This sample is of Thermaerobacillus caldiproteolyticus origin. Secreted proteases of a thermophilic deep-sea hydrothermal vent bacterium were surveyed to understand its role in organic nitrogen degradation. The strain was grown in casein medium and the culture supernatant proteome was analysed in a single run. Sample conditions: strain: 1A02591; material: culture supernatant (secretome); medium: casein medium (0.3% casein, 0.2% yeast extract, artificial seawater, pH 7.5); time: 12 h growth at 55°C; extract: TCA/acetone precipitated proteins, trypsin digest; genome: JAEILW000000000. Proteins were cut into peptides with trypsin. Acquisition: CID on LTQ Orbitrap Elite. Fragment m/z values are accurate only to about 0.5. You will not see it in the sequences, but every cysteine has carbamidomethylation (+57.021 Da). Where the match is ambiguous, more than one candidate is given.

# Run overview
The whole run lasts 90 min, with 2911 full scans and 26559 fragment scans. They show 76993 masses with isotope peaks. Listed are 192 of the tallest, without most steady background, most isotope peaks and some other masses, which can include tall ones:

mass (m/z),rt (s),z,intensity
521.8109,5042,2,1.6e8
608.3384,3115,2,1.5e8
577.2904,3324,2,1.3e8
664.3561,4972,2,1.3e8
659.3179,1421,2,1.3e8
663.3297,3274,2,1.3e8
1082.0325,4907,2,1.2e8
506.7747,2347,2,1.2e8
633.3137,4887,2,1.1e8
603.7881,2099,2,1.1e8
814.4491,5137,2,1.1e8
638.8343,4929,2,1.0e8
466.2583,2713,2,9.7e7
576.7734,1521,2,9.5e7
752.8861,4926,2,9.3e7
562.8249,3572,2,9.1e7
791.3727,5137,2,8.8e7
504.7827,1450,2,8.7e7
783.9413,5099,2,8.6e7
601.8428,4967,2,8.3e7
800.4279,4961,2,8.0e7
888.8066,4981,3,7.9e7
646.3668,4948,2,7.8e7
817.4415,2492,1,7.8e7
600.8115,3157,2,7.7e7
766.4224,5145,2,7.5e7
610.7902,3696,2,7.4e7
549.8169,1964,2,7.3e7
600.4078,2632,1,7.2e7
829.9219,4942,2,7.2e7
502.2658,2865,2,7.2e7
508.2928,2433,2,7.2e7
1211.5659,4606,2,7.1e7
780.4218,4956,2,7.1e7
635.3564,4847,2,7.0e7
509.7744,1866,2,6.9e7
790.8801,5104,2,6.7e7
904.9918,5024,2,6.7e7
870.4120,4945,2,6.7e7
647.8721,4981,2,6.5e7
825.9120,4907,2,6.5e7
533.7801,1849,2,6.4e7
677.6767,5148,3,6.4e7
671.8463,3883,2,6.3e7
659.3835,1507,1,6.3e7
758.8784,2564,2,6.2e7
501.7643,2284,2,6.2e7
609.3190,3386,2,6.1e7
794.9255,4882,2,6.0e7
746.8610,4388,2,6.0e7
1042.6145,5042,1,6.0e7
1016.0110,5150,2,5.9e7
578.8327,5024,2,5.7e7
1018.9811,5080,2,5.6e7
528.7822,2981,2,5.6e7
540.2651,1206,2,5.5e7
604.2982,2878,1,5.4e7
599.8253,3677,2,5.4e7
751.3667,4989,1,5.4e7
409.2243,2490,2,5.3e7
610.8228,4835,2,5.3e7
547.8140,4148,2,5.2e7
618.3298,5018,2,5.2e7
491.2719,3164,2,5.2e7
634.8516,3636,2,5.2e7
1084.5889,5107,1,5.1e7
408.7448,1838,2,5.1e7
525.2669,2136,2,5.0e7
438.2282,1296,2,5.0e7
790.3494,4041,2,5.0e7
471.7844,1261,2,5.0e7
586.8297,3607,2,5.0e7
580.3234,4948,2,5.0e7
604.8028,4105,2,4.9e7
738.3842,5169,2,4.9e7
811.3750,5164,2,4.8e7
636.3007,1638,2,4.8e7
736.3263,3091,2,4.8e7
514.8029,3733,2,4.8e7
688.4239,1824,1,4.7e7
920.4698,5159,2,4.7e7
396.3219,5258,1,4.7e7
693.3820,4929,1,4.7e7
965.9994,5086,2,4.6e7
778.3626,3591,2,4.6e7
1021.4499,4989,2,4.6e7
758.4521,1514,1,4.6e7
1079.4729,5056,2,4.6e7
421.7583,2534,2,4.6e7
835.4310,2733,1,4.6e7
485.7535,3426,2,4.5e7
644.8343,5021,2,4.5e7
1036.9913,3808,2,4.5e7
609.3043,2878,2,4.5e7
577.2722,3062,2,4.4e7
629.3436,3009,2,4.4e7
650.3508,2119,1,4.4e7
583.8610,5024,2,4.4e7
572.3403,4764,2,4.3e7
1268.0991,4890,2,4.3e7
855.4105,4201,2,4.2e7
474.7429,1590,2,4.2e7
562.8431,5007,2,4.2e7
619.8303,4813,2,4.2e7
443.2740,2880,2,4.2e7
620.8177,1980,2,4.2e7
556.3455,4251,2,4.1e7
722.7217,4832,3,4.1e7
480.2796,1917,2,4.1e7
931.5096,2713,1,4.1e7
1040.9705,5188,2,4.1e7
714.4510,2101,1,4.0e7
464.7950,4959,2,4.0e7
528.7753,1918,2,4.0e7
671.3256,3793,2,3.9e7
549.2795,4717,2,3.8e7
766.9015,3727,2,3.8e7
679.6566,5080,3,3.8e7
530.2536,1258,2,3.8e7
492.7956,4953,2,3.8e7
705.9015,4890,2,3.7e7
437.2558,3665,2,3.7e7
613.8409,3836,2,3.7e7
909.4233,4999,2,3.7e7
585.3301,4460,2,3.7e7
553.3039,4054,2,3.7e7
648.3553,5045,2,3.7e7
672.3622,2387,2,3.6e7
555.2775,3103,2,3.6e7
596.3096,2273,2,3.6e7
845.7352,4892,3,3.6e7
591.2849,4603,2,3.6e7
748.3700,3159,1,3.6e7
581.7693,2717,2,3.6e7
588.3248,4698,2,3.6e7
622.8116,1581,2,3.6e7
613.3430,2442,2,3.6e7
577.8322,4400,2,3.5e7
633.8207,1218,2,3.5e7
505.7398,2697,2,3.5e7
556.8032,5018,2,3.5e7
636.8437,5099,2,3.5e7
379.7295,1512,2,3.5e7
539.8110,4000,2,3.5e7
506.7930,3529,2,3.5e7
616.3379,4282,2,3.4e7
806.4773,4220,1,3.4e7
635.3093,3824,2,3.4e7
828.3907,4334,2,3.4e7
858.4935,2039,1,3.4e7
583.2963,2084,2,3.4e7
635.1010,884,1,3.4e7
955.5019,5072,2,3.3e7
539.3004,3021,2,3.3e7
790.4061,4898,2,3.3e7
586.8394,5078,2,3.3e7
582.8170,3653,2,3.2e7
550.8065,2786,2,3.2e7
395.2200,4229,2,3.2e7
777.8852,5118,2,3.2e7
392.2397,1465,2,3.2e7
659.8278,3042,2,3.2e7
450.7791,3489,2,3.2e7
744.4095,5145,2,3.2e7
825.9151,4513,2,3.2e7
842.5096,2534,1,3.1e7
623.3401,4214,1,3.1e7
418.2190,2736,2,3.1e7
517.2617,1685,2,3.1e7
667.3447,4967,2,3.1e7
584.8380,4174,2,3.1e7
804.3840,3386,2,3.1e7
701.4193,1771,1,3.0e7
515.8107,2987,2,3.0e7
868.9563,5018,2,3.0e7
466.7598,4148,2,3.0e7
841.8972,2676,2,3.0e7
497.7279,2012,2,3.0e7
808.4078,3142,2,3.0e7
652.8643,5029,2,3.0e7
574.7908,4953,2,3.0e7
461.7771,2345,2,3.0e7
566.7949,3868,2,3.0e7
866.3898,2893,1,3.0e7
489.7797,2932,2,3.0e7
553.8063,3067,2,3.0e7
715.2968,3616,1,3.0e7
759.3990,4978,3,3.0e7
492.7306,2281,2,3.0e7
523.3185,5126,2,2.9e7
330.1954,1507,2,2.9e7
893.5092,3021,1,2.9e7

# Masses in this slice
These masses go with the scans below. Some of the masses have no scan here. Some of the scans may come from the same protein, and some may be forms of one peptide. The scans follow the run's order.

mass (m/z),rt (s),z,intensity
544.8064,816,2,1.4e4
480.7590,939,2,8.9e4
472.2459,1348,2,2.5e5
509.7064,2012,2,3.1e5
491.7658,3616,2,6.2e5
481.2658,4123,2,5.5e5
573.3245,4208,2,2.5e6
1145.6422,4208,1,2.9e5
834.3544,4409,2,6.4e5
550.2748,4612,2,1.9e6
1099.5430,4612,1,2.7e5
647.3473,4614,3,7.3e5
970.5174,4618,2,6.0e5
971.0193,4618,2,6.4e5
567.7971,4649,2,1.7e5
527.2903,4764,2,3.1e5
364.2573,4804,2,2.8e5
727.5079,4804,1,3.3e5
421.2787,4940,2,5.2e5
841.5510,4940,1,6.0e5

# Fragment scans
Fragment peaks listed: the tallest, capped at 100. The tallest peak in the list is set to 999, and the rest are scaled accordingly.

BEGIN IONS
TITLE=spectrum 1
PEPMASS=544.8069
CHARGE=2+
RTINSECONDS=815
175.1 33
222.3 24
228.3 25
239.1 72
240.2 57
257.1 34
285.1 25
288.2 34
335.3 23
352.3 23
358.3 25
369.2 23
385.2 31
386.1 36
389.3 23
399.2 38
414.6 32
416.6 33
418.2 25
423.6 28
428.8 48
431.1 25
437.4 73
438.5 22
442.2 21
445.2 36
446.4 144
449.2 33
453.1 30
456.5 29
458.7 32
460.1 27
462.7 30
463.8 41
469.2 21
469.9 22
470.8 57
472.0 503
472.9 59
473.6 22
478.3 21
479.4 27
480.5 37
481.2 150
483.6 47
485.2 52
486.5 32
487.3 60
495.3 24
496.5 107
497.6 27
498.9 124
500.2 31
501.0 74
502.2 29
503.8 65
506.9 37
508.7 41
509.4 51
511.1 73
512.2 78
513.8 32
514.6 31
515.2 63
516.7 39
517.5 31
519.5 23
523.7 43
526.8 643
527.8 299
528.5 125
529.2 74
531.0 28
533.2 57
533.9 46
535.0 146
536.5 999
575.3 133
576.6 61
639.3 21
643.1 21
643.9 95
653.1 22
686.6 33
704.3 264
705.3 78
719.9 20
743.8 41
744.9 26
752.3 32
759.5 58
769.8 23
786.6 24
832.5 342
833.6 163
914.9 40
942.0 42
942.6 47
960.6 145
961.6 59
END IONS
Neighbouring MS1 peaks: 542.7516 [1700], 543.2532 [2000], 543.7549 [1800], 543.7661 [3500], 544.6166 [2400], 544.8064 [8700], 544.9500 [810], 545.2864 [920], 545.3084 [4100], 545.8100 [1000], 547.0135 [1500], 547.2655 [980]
Assignment: KQKEEGTLR [0.99]
Source protein: Aminomethyltransferase (gcvT, A0A7V9Z3M7, Thermaerobacillus caldiproteolyticus)
Labelled peaks: 175.1 = y(1) | 257.1 = b(2) | 288.2 = y(2) | 385.2 = b(3) | 389.3 = y(3) | 446.4 = y(4) | 472.0 = y(8)-18^2+ | 481.2 = y(8)^2+ | 575.3 = y(5) | 704.3 = y(6) | 705.3 = y(6) iso1 | 832.5 = y(7) | 833.6 = y(7) iso1 | 960.6 = y(8) | 961.6 = y(8) iso1

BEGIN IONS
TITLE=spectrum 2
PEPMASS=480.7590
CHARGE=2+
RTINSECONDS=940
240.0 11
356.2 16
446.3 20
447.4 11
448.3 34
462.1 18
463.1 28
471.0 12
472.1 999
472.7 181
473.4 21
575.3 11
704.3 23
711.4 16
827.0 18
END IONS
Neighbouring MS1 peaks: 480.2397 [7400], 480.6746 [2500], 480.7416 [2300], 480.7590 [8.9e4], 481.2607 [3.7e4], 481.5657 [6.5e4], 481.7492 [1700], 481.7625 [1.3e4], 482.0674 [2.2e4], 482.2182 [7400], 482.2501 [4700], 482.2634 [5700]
Assignment: QKEEGTLR [0.90]
Source protein: Aminomethyltransferase (gcvT, A0A7V9Z3M7, Thermaerobacillus caldiproteolyticus)
Labelled peaks: 472.1 = precursor-18^2+ | 472.7 = precursor-17^2+ | 704.3 = y(6)

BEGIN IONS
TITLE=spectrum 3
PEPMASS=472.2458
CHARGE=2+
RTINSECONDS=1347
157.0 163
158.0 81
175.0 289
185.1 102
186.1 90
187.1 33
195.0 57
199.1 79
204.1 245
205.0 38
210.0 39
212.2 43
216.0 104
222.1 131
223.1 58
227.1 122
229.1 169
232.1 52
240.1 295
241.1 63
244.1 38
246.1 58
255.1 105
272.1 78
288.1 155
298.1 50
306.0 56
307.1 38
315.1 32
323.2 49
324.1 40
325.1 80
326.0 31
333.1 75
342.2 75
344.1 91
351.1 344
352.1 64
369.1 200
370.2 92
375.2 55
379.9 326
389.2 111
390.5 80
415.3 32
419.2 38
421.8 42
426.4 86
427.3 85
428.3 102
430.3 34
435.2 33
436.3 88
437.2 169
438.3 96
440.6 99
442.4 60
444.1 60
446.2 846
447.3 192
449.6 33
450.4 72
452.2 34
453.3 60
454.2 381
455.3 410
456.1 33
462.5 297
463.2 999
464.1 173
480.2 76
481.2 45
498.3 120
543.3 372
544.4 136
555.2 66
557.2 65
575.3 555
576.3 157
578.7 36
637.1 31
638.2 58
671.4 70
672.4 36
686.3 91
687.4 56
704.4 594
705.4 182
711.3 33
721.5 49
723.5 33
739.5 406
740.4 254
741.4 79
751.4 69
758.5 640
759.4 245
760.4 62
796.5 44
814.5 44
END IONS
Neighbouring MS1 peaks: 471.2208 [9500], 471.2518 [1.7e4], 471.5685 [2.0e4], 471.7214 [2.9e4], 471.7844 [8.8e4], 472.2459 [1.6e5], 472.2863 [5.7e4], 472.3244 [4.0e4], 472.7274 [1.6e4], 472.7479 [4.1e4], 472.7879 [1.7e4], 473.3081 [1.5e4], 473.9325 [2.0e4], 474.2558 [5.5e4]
Against scan 1, this peptide measures about 145.12 Da lighter. Recurring here: that scan's y(1), y(3), y(4), y(5) and y(6). Moved by the same mass: that scan's b(3) to 240.1 (b(2) here).
Assignment: [Gln->pyro-Glu]-QKEEGTLR [0.99]
Source protein: Aminomethyltransferase (gcvT, A0A7V9Z3M7, Thermaerobacillus caldiproteolyticus)
Labelled peaks: 157.0 = y(1)-18 | 175.0 = y(1) | 222.1 = b(2)-18 | 240.1 = b(2) | 288.1 = y(2) or y(5)^2+ | 351.1 = b(3)-18 | 369.1 = b(3) | 389.2 = y(3) | 446.2 = y(4) | 447.3 = y(4) iso1 | 463.2 = precursor-18^2+ | 480.2 = b(4)-18 | 498.3 = b(4) | 555.2 = b(5) | 557.2 = y(5)-18 | 575.3 = y(5) | 576.3 = y(5) iso1 | 638.2 = b(6)-18 | 686.3 = y(6)-18 | 704.4 = y(6) | 705.4 = y(6) iso1 | 751.4 = b(7)-18

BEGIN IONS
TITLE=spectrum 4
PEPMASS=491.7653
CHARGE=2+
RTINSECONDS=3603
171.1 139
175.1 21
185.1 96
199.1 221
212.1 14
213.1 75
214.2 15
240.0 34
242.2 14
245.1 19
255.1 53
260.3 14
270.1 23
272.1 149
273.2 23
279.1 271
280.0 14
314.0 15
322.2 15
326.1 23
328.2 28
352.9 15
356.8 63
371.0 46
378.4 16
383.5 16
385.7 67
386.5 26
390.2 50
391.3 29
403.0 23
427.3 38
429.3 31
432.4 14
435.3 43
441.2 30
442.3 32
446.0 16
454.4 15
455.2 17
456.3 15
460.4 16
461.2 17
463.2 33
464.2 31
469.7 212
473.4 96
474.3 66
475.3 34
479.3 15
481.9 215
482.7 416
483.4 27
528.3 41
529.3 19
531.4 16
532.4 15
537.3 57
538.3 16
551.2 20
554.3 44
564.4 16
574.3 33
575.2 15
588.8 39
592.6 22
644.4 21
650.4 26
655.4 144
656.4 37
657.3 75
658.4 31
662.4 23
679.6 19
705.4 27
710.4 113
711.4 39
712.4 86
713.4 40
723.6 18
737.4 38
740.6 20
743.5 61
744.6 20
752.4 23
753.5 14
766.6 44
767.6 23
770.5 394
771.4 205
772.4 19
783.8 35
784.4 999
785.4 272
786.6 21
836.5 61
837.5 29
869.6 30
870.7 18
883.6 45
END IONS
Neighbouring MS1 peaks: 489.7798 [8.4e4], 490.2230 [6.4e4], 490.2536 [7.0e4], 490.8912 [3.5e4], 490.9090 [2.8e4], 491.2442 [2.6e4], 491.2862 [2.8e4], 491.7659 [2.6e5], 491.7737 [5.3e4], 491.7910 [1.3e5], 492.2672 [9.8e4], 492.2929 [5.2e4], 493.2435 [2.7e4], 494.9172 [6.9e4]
Assignment: VVETPFYK [0.65]; none of these [0.35]
Source protein: Aminomethyltransferase (gcvT, A0A7V9Z3M7, Thermaerobacillus caldiproteolyticus), if the peptide is right
Labelled peaks: 171.1 = a(2) | 199.1 = b(2) | 429.3 = b(4) | 482.7 = precursor-18^2+ | 537.3 = y(4)-17 | 538.3 = y(4)-17 iso1 | 554.3 = y(4) | 655.4 = y(5) | 656.4 = y(5) iso1 | 784.4 = y(6) | 785.4 = y(6) iso1 | 836.5 = b(7) | 837.5 = b(7) iso1 | 883.6 = y(7)

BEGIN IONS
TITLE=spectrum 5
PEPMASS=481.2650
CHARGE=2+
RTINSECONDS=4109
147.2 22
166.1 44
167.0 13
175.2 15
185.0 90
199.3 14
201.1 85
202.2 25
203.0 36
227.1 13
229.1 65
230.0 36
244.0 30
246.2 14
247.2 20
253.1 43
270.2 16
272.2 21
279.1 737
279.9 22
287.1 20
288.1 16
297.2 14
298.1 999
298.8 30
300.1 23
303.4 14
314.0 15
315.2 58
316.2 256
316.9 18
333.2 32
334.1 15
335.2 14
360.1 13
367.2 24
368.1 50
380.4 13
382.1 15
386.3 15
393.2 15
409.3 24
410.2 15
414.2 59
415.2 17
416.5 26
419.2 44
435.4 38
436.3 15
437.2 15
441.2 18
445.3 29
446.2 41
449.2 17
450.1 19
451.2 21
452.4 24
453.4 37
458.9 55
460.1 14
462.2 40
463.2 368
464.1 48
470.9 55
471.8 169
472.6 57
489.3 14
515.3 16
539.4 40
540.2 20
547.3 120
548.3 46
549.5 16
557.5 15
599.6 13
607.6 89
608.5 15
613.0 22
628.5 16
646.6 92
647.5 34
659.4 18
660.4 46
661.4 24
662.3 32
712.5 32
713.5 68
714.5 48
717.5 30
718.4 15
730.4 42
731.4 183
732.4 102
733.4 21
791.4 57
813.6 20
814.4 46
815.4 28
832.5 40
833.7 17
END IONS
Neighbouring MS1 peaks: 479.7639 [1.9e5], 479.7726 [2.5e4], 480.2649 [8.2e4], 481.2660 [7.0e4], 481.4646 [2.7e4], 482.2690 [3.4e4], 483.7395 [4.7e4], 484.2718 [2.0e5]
Assignment: AGDAVTLWK via the M+1 peak [0.99]
Source protein: Aminomethyltransferase (gcvT, A0A7V9Z3M7, Thermaerobacillus caldiproteolyticus)
Labelled peaks: 147.2 = y(1) | 244.0 = b(3) | 316.2 = y(2)-17 | 333.2 = y(2) | 414.2 = b(5) | 415.2 = b(5) iso1 | 446.2 = y(3) | 471.8 = precursor-18^2+ | 547.3 = y(4) | 548.3 = y(4) iso1 | 717.5 = y(6) | 718.4 = y(6) iso1 | 814.4 = b(8) | 832.5 = y(7) | 833.7 = y(7) iso1

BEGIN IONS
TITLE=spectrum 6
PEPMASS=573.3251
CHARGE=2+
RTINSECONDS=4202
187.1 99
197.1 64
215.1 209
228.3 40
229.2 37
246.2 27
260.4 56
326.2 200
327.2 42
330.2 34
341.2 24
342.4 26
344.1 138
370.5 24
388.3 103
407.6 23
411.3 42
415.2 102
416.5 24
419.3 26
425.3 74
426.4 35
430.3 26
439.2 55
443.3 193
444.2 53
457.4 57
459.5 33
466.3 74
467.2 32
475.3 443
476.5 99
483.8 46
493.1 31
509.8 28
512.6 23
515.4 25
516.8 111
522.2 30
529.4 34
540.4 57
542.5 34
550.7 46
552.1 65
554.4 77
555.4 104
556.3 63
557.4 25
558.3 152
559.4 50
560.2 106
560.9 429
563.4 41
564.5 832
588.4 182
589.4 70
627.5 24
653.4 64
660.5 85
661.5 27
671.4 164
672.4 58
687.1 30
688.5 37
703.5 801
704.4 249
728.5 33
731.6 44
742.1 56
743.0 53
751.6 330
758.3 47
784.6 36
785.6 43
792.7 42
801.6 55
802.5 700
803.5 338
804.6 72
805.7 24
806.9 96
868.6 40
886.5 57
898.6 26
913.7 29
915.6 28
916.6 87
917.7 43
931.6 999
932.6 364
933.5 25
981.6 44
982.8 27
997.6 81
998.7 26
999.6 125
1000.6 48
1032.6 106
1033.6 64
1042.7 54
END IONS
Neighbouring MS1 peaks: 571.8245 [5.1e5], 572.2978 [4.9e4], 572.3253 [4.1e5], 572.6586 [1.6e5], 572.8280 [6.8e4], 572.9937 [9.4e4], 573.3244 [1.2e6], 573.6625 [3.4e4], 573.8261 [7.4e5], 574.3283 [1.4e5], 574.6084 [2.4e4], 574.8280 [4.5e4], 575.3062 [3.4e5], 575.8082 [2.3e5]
Assignment: LTEVDLSQIK [0.99]
Source protein: Aminomethyltransferase (gcvT, A0A7V9Z3M7, Thermaerobacillus caldiproteolyticus)
Labelled peaks: 187.1 = a(2) | 197.1 = b(2)-18 | 215.1 = b(2) | 260.4 = y(2) | 326.2 = b(3)-18 | 344.1 = b(3) | 388.3 = y(3) | 415.2 = a(4) | 425.3 = b(4)-18 | 443.3 = b(4) | 444.2 = b(4) iso1 | 475.3 = y(4) | 476.5 = y(4) iso1 | 516.8 = y(9)^2+ | 540.4 = b(5)-18 | 558.3 = b(5) | 559.4 = b(5) iso1 | 564.5 = precursor-18^2+ | 588.4 = y(5) | 589.4 = y(5) iso1 | 653.4 = b(6)-18 | 671.4 = b(6) | 672.4 = b(6) iso1 | 703.5 = y(6) | 704.4 = y(6) iso1 | 802.5 = y(7) | 803.5 = y(7) iso1 | 868.6 = b(8)-18 | 886.5 = b(8) | 931.6 = y(8) | 932.6 = y(8) iso1 | 981.6 = b(9)-18 | 982.8 = b(9)-18 iso1 | 999.6 = b(9) | 1000.6 = b(9) iso1 | 1032.6 = y(9) | 1033.6 = y(9) iso1

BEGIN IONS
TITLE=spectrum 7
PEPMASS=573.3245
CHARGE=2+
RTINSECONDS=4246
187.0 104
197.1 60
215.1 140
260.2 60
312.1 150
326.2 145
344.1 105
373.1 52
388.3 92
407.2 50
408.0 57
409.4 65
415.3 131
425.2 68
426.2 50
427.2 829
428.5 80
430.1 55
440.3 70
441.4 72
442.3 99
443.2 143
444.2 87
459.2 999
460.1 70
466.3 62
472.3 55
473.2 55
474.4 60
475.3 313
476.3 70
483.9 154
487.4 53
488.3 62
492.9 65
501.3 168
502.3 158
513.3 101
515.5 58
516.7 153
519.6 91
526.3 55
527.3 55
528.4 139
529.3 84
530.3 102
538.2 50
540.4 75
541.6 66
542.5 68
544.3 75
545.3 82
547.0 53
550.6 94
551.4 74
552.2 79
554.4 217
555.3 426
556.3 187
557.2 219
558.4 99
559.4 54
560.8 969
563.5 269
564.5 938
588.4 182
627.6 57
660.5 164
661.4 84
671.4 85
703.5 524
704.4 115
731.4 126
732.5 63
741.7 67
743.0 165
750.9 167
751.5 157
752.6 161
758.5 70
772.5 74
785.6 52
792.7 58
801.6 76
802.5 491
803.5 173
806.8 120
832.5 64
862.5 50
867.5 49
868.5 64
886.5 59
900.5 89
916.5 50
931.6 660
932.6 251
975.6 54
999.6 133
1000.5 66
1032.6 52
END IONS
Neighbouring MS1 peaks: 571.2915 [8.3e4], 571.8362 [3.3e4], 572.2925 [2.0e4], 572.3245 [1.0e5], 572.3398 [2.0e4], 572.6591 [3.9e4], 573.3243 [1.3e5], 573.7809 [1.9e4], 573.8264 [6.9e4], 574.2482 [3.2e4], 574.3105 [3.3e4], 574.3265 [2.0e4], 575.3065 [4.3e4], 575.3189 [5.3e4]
The same precursor as scan 6. Shared peaks include scan 6's y(2), y(3), y(4), y(5), y(6), y(7), y(8) and y(9).
Assignment: LTEVDLSQIK [0.99]
Source protein: Aminomethyltransferase (gcvT, A0A7V9Z3M7, Thermaerobacillus caldiproteolyticus)
Labelled peaks: 215.1 = b(2) | 260.2 = y(2) | 326.2 = b(3)-18 | 344.1 = b(3) | 388.3 = y(3) | 415.3 = a(4) | 425.2 = b(4)-18 | 443.2 = b(4) | 466.3 = y(8)^2+ | 475.3 = y(4) | 476.3 = y(4) iso1 | 564.5 = precursor-18^2+ | 588.4 = y(5) | 671.4 = b(6) | 703.5 = y(6) | 704.4 = y(6) iso1 | 758.5 = b(7) | 802.5 = y(7) | 803.5 = y(7) iso1 | 868.5 = b(8)-18 | 886.5 = b(8) | 931.6 = y(8) | 932.6 = y(8) iso1 | 999.6 = b(9) | 1000.5 = b(9) iso1 | 1032.6 = y(9)

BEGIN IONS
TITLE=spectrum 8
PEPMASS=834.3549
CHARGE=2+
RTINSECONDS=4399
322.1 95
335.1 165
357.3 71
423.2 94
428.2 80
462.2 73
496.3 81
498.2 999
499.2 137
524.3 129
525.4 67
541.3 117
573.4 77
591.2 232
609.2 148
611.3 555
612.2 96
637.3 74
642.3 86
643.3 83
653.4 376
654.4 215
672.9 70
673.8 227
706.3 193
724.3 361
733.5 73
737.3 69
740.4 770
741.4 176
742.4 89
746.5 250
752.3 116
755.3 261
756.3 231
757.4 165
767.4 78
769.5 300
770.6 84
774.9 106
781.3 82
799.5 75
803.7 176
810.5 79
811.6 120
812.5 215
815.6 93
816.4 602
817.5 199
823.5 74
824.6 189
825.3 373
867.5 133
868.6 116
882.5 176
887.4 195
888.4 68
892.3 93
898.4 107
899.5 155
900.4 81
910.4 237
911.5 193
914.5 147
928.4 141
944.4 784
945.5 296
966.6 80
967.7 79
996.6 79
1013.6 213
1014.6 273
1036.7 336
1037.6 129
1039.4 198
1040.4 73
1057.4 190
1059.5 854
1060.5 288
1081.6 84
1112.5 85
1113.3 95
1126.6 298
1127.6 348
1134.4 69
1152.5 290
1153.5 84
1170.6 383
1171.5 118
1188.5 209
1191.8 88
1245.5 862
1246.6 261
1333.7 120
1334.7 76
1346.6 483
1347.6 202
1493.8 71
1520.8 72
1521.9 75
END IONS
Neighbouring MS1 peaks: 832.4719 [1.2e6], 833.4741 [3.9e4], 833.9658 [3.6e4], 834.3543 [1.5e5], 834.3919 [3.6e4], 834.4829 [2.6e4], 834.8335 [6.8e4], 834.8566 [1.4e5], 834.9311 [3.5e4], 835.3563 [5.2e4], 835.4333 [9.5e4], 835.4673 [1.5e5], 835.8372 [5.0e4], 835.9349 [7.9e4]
Assignment: TGYTGEDGFEIYCR [0.99]
Source protein: Aminomethyltransferase (gcvT, A0A7V9Z3M7, Thermaerobacillus caldiproteolyticus)
Labelled peaks: 322.1 = b(3) | 335.1 = y(2) | 423.2 = b(4) | 462.2 = b(5)-18 | 498.2 = y(3) | 499.2 = y(3) iso1 | 591.2 = b(6)-18 | 609.2 = b(6) | 611.3 = y(4) | 612.2 = y(4) iso1 | 673.8 = y(11)^2+ | 706.3 = b(7)-18 | 724.3 = b(7) | 740.4 = y(5) | 741.4 = y(5) iso1 | 755.3 = y(12)^2+ | 781.3 = b(8) | 825.3 = precursor-18^2+ | 887.4 = y(6) | 888.4 = y(6) iso1 | 910.4 = b(9)-18 | 928.4 = b(9) | 944.4 = y(7) | 945.5 = y(7) iso1 | 1039.4 = b(10)-18 | 1057.4 = b(10) | 1059.5 = y(8) | 1060.5 = y(8) iso1 | 1152.5 = b(11)-18 | 1153.5 = b(11)-18 iso1 | 1170.6 = b(11) | 1171.5 = b(11) iso1 | 1188.5 = y(9) | 1245.5 = y(10) | 1246.6 = y(10) iso1 | 1333.7 = b(12) | 1334.7 = b(12) iso1 | 1346.6 = y(11) | 1347.6 = y(11) iso1

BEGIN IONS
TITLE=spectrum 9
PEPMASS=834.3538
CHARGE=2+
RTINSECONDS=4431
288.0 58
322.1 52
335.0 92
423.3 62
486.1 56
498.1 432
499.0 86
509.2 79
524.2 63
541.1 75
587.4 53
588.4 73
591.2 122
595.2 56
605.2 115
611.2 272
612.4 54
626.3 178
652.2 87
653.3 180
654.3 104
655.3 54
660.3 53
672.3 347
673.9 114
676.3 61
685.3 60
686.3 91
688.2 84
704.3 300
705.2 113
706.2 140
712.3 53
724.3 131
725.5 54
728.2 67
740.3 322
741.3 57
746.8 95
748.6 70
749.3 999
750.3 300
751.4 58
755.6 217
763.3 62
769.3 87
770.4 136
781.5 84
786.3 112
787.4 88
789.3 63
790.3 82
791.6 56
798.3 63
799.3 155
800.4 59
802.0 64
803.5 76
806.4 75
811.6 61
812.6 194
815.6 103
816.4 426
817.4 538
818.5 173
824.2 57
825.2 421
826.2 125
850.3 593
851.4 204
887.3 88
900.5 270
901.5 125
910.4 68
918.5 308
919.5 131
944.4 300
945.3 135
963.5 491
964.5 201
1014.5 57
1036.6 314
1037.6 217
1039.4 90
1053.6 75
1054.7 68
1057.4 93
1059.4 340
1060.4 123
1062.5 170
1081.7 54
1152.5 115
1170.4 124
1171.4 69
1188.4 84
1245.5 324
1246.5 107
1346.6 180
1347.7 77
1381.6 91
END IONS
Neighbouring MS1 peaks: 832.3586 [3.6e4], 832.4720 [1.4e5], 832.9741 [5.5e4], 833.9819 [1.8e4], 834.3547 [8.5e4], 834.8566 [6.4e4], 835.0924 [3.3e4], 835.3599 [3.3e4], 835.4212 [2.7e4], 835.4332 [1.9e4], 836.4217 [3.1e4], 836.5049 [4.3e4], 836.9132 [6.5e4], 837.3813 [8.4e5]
The same precursor as scan 8. Shared peaks include scan 8's y(6), y(7), y(8), y(9), y(10), y(11), y(11)^2+ and y(12)^2+.
Assignment: TGYTGEDGFEIYCR [0.99]
Source protein: Aminomethyltransferase (gcvT, A0A7V9Z3M7, Thermaerobacillus caldiproteolyticus)
Labelled peaks: 322.1 = b(3) | 335.0 = y(2) | 423.3 = b(4) | 498.1 = y(3) | 499.0 = y(3) iso1 | 591.2 = b(6)-18 | 611.2 = y(4) | 612.4 = y(4) iso1 | 673.9 = y(11)^2+ | 706.2 = b(7)-18 | 724.3 = b(7) | 740.3 = y(5) | 741.3 = y(5) iso1 | 755.6 = y(12)^2+ | 763.3 = b(8)-18 | 825.2 = precursor-18^2+ | 887.3 = y(6) | 910.4 = b(9)-18 | 944.4 = y(7) | 945.3 = y(7) iso1 | 1039.4 = b(10)-18 | 1057.4 = b(10) | 1059.4 = y(8) | 1060.4 = y(8) iso1 | 1152.5 = b(11)-18 | 1170.4 = b(11) | 1188.4 = y(9) | 1245.5 = y(10) | 1246.5 = y(10) iso1 | 1346.6 = y(11) | 1347.7 = y(11) iso1

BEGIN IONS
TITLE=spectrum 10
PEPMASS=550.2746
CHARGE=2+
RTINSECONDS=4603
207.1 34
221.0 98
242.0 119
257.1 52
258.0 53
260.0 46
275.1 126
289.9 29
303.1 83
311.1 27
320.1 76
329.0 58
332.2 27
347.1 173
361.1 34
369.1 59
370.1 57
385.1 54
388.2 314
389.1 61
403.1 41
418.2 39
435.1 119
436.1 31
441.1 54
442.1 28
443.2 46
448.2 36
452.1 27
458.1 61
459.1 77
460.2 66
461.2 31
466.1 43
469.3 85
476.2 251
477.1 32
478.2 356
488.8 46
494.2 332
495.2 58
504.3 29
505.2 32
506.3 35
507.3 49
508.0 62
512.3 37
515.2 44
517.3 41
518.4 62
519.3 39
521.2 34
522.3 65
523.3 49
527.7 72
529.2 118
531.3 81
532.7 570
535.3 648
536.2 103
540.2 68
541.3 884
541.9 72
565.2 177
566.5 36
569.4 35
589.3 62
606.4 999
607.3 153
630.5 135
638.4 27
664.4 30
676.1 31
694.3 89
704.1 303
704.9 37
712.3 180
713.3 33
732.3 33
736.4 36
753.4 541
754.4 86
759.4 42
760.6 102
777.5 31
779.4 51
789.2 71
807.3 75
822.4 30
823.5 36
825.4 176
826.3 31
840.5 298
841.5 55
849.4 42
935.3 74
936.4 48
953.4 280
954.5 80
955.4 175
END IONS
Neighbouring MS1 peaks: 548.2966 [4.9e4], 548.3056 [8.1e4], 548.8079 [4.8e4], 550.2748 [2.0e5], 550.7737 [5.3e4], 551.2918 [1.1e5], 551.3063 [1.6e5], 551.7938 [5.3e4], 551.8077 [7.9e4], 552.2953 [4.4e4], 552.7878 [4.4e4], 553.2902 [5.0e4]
Assignment: GSDSFAFLQK [0.99]
Source protein: Aminomethyltransferase (gcvT, A0A7V9Z3M7, Thermaerobacillus caldiproteolyticus)
Labelled peaks: 242.0 = b(3)-18 | 260.0 = b(3) | 275.1 = y(2) | 329.0 = b(4)-18 | 347.1 = b(4) | 388.2 = y(3) | 389.1 = y(3) iso1 | 469.3 = y(8)-18^2+ | 476.2 = b(5)-18 | 477.1 = b(5)-18 iso1 | 478.2 = y(8)^2+ | 494.2 = b(5) | 495.2 = b(5) iso1 | 535.3 = y(4) | 536.2 = y(4) iso1 | 541.3 = precursor-18^2+ | 565.2 = b(6) | 589.3 = y(5)-17 | 606.4 = y(5) | 607.3 = y(5) iso1 | 694.3 = b(7)-18 | 712.3 = b(7) | 713.3 = b(7) iso1 | 753.4 = y(6) | 754.4 = y(6) iso1 | 807.3 = b(8)-18 | 822.4 = y(7)-18 | 825.4 = b(8) | 826.3 = b(8) iso1 | 840.5 = y(7) | 841.5 = y(7) iso1 | 953.4 = b(9) | 954.5 = b(9) iso1 | 955.4 = y(8)

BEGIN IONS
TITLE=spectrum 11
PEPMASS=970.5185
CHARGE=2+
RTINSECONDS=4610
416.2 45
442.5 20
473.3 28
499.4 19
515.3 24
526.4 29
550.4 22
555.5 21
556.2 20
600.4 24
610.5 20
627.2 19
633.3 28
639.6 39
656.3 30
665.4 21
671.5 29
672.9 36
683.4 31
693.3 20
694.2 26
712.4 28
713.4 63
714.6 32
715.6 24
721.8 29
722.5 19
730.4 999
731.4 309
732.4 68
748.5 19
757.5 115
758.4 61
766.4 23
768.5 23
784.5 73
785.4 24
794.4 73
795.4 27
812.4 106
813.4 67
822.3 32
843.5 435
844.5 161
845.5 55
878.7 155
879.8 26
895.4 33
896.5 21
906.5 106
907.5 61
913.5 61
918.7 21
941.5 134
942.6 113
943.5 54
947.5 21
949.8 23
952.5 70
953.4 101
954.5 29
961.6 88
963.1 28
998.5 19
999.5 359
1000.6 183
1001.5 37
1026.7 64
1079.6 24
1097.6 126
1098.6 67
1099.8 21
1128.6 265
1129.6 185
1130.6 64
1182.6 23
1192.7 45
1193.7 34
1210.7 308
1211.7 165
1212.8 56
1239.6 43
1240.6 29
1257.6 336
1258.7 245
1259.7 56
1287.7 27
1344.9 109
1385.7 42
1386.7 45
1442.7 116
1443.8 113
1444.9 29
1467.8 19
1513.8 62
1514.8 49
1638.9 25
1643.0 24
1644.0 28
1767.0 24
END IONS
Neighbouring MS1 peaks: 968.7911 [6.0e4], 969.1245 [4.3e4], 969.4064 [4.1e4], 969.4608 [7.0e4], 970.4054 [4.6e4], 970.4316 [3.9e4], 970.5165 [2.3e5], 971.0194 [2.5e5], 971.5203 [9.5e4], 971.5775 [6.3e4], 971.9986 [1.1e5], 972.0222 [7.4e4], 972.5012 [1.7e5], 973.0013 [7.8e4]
Assignment: AILEAGKEEGVLPCGLGAR [0.99]
Source protein: Aminomethyltransferase (gcvT, A0A7V9Z3M7, Thermaerobacillus caldiproteolyticus)
Labelled peaks: 416.2 = y(4) | 473.3 = y(5) | 633.3 = y(6) | 665.4 = b(7)-18 | 683.4 = b(7) | 693.3 = y(13)^2+ | 712.4 = y(7)-18 | 730.4 = y(7) | 731.4 = y(7) iso1 | 757.5 = y(15)^2+ | 784.5 = a(8) | 794.4 = b(8)-18 | 812.4 = b(8) | 813.4 = b(8) iso1 | 843.5 = y(8) | 844.5 = y(8) iso1 | 878.7 = y(17)^2+ | 913.5 = a(9) | 941.5 = b(9) | 942.6 = y(9) | 943.5 = y(9) iso1 | 961.6 = precursor-18^2+ | 998.5 = b(10) | 999.5 = y(10) | 1000.6 = y(10) iso1 | 1079.6 = b(11)-18 | 1097.6 = b(11) | 1098.6 = b(11) iso1 | 1128.6 = y(11) | 1129.6 = y(11) iso1 | 1182.6 = a(12) | 1192.7 = b(12)-18 | 1210.7 = b(12) | 1211.7 = b(12) iso1 | 1239.6 = y(12)-18 | 1257.6 = y(12) | 1258.7 = y(12) iso1 | 1385.7 = y(13) | 1386.7 = y(13) iso1 | 1442.7 = y(14) | 1443.8 = y(14) iso1 | 1467.8 = b(14) | 1513.8 = y(15) | 1514.8 = y(15) iso1

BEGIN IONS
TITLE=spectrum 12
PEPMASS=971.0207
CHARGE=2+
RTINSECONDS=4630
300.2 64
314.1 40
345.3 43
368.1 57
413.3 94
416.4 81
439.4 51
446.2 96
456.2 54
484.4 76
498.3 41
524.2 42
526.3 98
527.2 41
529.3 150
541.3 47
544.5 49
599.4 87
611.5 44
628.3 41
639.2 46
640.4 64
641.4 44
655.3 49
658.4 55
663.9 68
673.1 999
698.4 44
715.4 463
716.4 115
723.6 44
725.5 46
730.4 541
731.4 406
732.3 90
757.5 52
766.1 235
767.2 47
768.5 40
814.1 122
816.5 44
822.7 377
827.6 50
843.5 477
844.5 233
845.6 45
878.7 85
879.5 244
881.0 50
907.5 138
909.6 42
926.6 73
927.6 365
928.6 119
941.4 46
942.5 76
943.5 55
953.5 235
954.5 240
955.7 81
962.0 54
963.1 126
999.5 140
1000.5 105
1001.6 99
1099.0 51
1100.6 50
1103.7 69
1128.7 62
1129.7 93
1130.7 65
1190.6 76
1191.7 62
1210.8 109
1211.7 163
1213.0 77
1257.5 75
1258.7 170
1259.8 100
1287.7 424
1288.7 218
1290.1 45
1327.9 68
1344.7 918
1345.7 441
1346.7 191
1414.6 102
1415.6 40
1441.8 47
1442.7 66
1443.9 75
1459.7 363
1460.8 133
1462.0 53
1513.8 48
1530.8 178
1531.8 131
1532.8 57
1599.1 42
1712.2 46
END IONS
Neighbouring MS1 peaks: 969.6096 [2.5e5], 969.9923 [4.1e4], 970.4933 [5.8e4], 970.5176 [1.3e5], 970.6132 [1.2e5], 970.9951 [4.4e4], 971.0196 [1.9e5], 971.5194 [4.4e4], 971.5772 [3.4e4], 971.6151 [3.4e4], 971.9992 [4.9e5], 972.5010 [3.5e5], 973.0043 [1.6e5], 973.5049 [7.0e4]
Assignment: AILEAGKEEGVLPCGLGAR via the M+1 peak [0.90]
Source protein: Aminomethyltransferase (gcvT, A0A7V9Z3M7, Thermaerobacillus caldiproteolyticus)
Labelled peaks: 416.4 = y(4) | 456.2 = y(5)-17 | 498.3 = b(5) | 655.3 = a(7) | 730.4 = y(7) | 757.5 = y(15)^2+ | 843.5 = y(8) | 844.5 = y(8) iso1 | 878.7 = y(17)^2+ | 941.4 = b(9) | 942.5 = y(9) | 943.5 = y(9) iso1 | 999.5 = y(10) | 1000.5 = y(10) iso1 | 1128.7 = y(11) | 1210.8 = b(12) | 1257.5 = y(12) | 1442.7 = y(14) | 1513.8 = y(15)

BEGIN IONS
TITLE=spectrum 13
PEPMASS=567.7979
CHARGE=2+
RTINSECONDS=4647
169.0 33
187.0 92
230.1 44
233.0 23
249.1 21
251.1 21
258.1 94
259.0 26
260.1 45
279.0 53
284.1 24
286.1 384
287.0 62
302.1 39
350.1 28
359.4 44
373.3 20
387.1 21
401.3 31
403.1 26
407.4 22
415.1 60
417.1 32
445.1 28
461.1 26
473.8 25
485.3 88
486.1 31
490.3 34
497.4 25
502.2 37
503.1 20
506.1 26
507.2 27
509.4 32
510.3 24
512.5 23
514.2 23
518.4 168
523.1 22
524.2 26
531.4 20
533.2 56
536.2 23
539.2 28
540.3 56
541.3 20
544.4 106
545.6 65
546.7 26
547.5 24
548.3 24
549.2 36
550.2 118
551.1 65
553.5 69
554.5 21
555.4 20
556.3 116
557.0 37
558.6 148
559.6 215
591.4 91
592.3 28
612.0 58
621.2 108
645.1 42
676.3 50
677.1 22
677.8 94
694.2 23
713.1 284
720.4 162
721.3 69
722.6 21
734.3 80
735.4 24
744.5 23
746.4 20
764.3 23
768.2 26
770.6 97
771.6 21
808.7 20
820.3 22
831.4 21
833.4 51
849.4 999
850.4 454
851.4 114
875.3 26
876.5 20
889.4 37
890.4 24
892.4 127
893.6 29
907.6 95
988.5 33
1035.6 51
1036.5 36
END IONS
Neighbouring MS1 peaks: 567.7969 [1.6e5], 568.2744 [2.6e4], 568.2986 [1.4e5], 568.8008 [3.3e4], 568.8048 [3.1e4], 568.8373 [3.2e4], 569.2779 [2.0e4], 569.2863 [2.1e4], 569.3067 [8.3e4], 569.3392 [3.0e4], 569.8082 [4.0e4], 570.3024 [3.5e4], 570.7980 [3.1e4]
Assignment: VWEETMVLK [0.99]
Source protein: Nucleoside triphosphate/diphosphate phosphatase (HNR31_003343, A0A7V9Z9N0, Thermaerobacillus caldiproteolyticus)
Labelled peaks: 258.1 = a(2) | 260.1 = y(2) | 286.1 = b(2) | 359.4 = y(3) | 387.1 = a(3) | 415.1 = b(3) | 490.3 = y(4) | 518.4 = y(8)^2+ | 558.6 = precursor-18^2+ | 559.6 = precursor-17^2+ | 591.4 = y(5) | 592.3 = y(5) iso1 | 720.4 = y(6) | 721.3 = y(6) iso1 | 849.4 = y(7) | 850.4 = y(7) iso1 | 875.3 = b(7) | 988.5 = b(8) | 1035.6 = y(8) | 1036.5 = y(8) iso1

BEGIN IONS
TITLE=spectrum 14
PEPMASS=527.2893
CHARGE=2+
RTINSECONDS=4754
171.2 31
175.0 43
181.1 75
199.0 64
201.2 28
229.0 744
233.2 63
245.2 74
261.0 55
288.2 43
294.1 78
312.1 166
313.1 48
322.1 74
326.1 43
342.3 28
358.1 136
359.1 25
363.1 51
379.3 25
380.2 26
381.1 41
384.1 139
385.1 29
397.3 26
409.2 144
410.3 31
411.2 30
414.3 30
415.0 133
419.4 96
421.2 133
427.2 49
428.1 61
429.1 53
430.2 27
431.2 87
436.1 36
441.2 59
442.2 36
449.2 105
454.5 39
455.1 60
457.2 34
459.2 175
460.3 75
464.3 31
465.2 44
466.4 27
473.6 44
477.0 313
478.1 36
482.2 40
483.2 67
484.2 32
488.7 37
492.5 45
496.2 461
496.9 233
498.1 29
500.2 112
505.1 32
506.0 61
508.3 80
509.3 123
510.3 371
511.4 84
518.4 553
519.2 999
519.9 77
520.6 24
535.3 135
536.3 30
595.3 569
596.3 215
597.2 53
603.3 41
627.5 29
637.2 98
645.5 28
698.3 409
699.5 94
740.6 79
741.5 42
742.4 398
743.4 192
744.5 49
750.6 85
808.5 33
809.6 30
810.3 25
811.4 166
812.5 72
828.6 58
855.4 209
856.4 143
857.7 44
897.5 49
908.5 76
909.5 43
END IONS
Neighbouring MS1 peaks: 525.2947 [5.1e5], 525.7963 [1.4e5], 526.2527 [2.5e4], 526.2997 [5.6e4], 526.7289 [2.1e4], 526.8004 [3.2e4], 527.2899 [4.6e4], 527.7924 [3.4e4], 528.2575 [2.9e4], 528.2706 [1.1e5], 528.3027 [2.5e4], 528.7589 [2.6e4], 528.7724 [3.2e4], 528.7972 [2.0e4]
Assignment: TPLFSVYAR [0.99]
Source protein: Aminomethyltransferase (gcvT, A0A7V9Z3M7, Thermaerobacillus caldiproteolyticus)
Labelled peaks: 171.2 = a(2) | 175.0 = y(1) | 181.1 = b(2)-18 | 199.0 = b(2) | 294.1 = b(3)-18 | 312.1 = b(3) | 409.2 = y(3) | 410.3 = y(3) iso1 | 419.4 = y(7)-18^2+ | 431.2 = a(4) | 441.2 = b(4)-18 | 459.2 = b(4) | 477.0 = y(8)^2+ | 508.3 = y(4) | 518.4 = precursor-18^2+ | 519.2 = precursor-17^2+ | 595.3 = y(5) | 596.3 = y(5) iso1 | 742.4 = y(6) | 743.4 = y(6) iso1 | 855.4 = y(7) | 856.4 = y(7) iso1

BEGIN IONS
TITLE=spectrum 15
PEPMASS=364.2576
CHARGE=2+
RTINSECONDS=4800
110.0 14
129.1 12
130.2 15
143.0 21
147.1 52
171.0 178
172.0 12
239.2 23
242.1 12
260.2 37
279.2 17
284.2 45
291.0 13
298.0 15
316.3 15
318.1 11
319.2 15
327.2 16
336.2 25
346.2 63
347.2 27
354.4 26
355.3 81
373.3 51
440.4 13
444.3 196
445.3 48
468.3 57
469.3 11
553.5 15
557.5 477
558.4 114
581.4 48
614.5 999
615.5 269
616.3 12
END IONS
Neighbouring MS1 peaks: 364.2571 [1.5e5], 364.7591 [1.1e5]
Assignment: IGLALIK [0.99]
Source protein: Aminomethyltransferase (gcvT, A0A7V9Z3M7, Thermaerobacillus caldiproteolyticus)
Labelled peaks: 143.0 = a(2) | 147.1 = y(1) | 171.0 = b(2) | 260.2 = y(2) | 284.2 = b(3) | 373.3 = y(3) | 444.3 = y(4) | 445.3 = y(4) iso1 | 468.3 = b(5) | 469.3 = b(5) iso1 | 557.5 = y(5) | 558.4 = y(5) iso1 | 581.4 = b(6) | 614.5 = y(6) | 615.5 = y(6) iso1

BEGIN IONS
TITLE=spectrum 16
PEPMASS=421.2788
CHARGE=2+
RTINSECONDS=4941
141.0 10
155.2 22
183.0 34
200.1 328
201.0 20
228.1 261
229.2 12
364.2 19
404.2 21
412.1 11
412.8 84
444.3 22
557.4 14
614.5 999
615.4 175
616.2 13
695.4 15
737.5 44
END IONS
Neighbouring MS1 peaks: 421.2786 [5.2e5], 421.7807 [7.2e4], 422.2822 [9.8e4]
Assignment: NIGLALIK [0.99]
Source protein: Aminomethyltransferase (gcvT, A0A7V9Z3M7, Thermaerobacillus caldiproteolyticus)
Labelled peaks: 200.1 = a(2) | 228.1 = b(2) | 444.3 = y(4) | 614.5 = y(6) | 615.4 = y(6) iso1

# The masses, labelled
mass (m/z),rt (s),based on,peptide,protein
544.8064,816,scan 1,KQKEEGTLR,gcvT
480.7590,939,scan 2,QKEEGTLR,gcvT
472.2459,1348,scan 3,[Gln->pyro-Glu]-QKEEGTLR,gcvT
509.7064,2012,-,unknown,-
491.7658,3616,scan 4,VVETPFYK (uncertain),"gcvT, if the peptide is right"
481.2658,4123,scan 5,AGDAVTLWK via the M+1 peak,gcvT
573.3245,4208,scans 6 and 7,LTEVDLSQIK,gcvT
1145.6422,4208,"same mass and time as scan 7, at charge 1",LTEVDLSQIK,gcvT
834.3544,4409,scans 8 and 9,TGYTGEDGFEIYCR,gcvT
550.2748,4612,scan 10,GSDSFAFLQK,gcvT
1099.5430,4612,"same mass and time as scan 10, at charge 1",GSDSFAFLQK,gcvT
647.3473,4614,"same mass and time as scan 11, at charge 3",AILEAGKEEGVLPCGLGAR,gcvT
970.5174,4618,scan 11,AILEAGKEEGVLPCGLGAR,gcvT
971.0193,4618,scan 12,AILEAGKEEGVLPCGLGAR via the M+1 peak,gcvT
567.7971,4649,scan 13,VWEETMVLK,Nucleoside triphosphate/diphosphate phosphatase (A0A7V9Z9N0)
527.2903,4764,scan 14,TPLFSVYAR,gcvT
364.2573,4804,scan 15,IGLALIK,gcvT
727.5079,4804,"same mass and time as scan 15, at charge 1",IGLALIK,gcvT
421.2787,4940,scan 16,NIGLALIK,gcvT
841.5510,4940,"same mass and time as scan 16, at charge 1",NIGLALIK,gcvT

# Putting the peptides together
- Scans 1, 2, 3, 5, 6, 7, 8, 9, 10, 11, 12, 14, 15 and 16: 10 peptides of Aminomethyltransferase (gcvT, A0A7V9Z3M7, Thermaerobacillus caldiproteolyticus). These scans cover residues 5-13, 59-68, 158-167, 187-228, 275-283 and 324-331 of its 364 residues. Scan 4 may belong here too.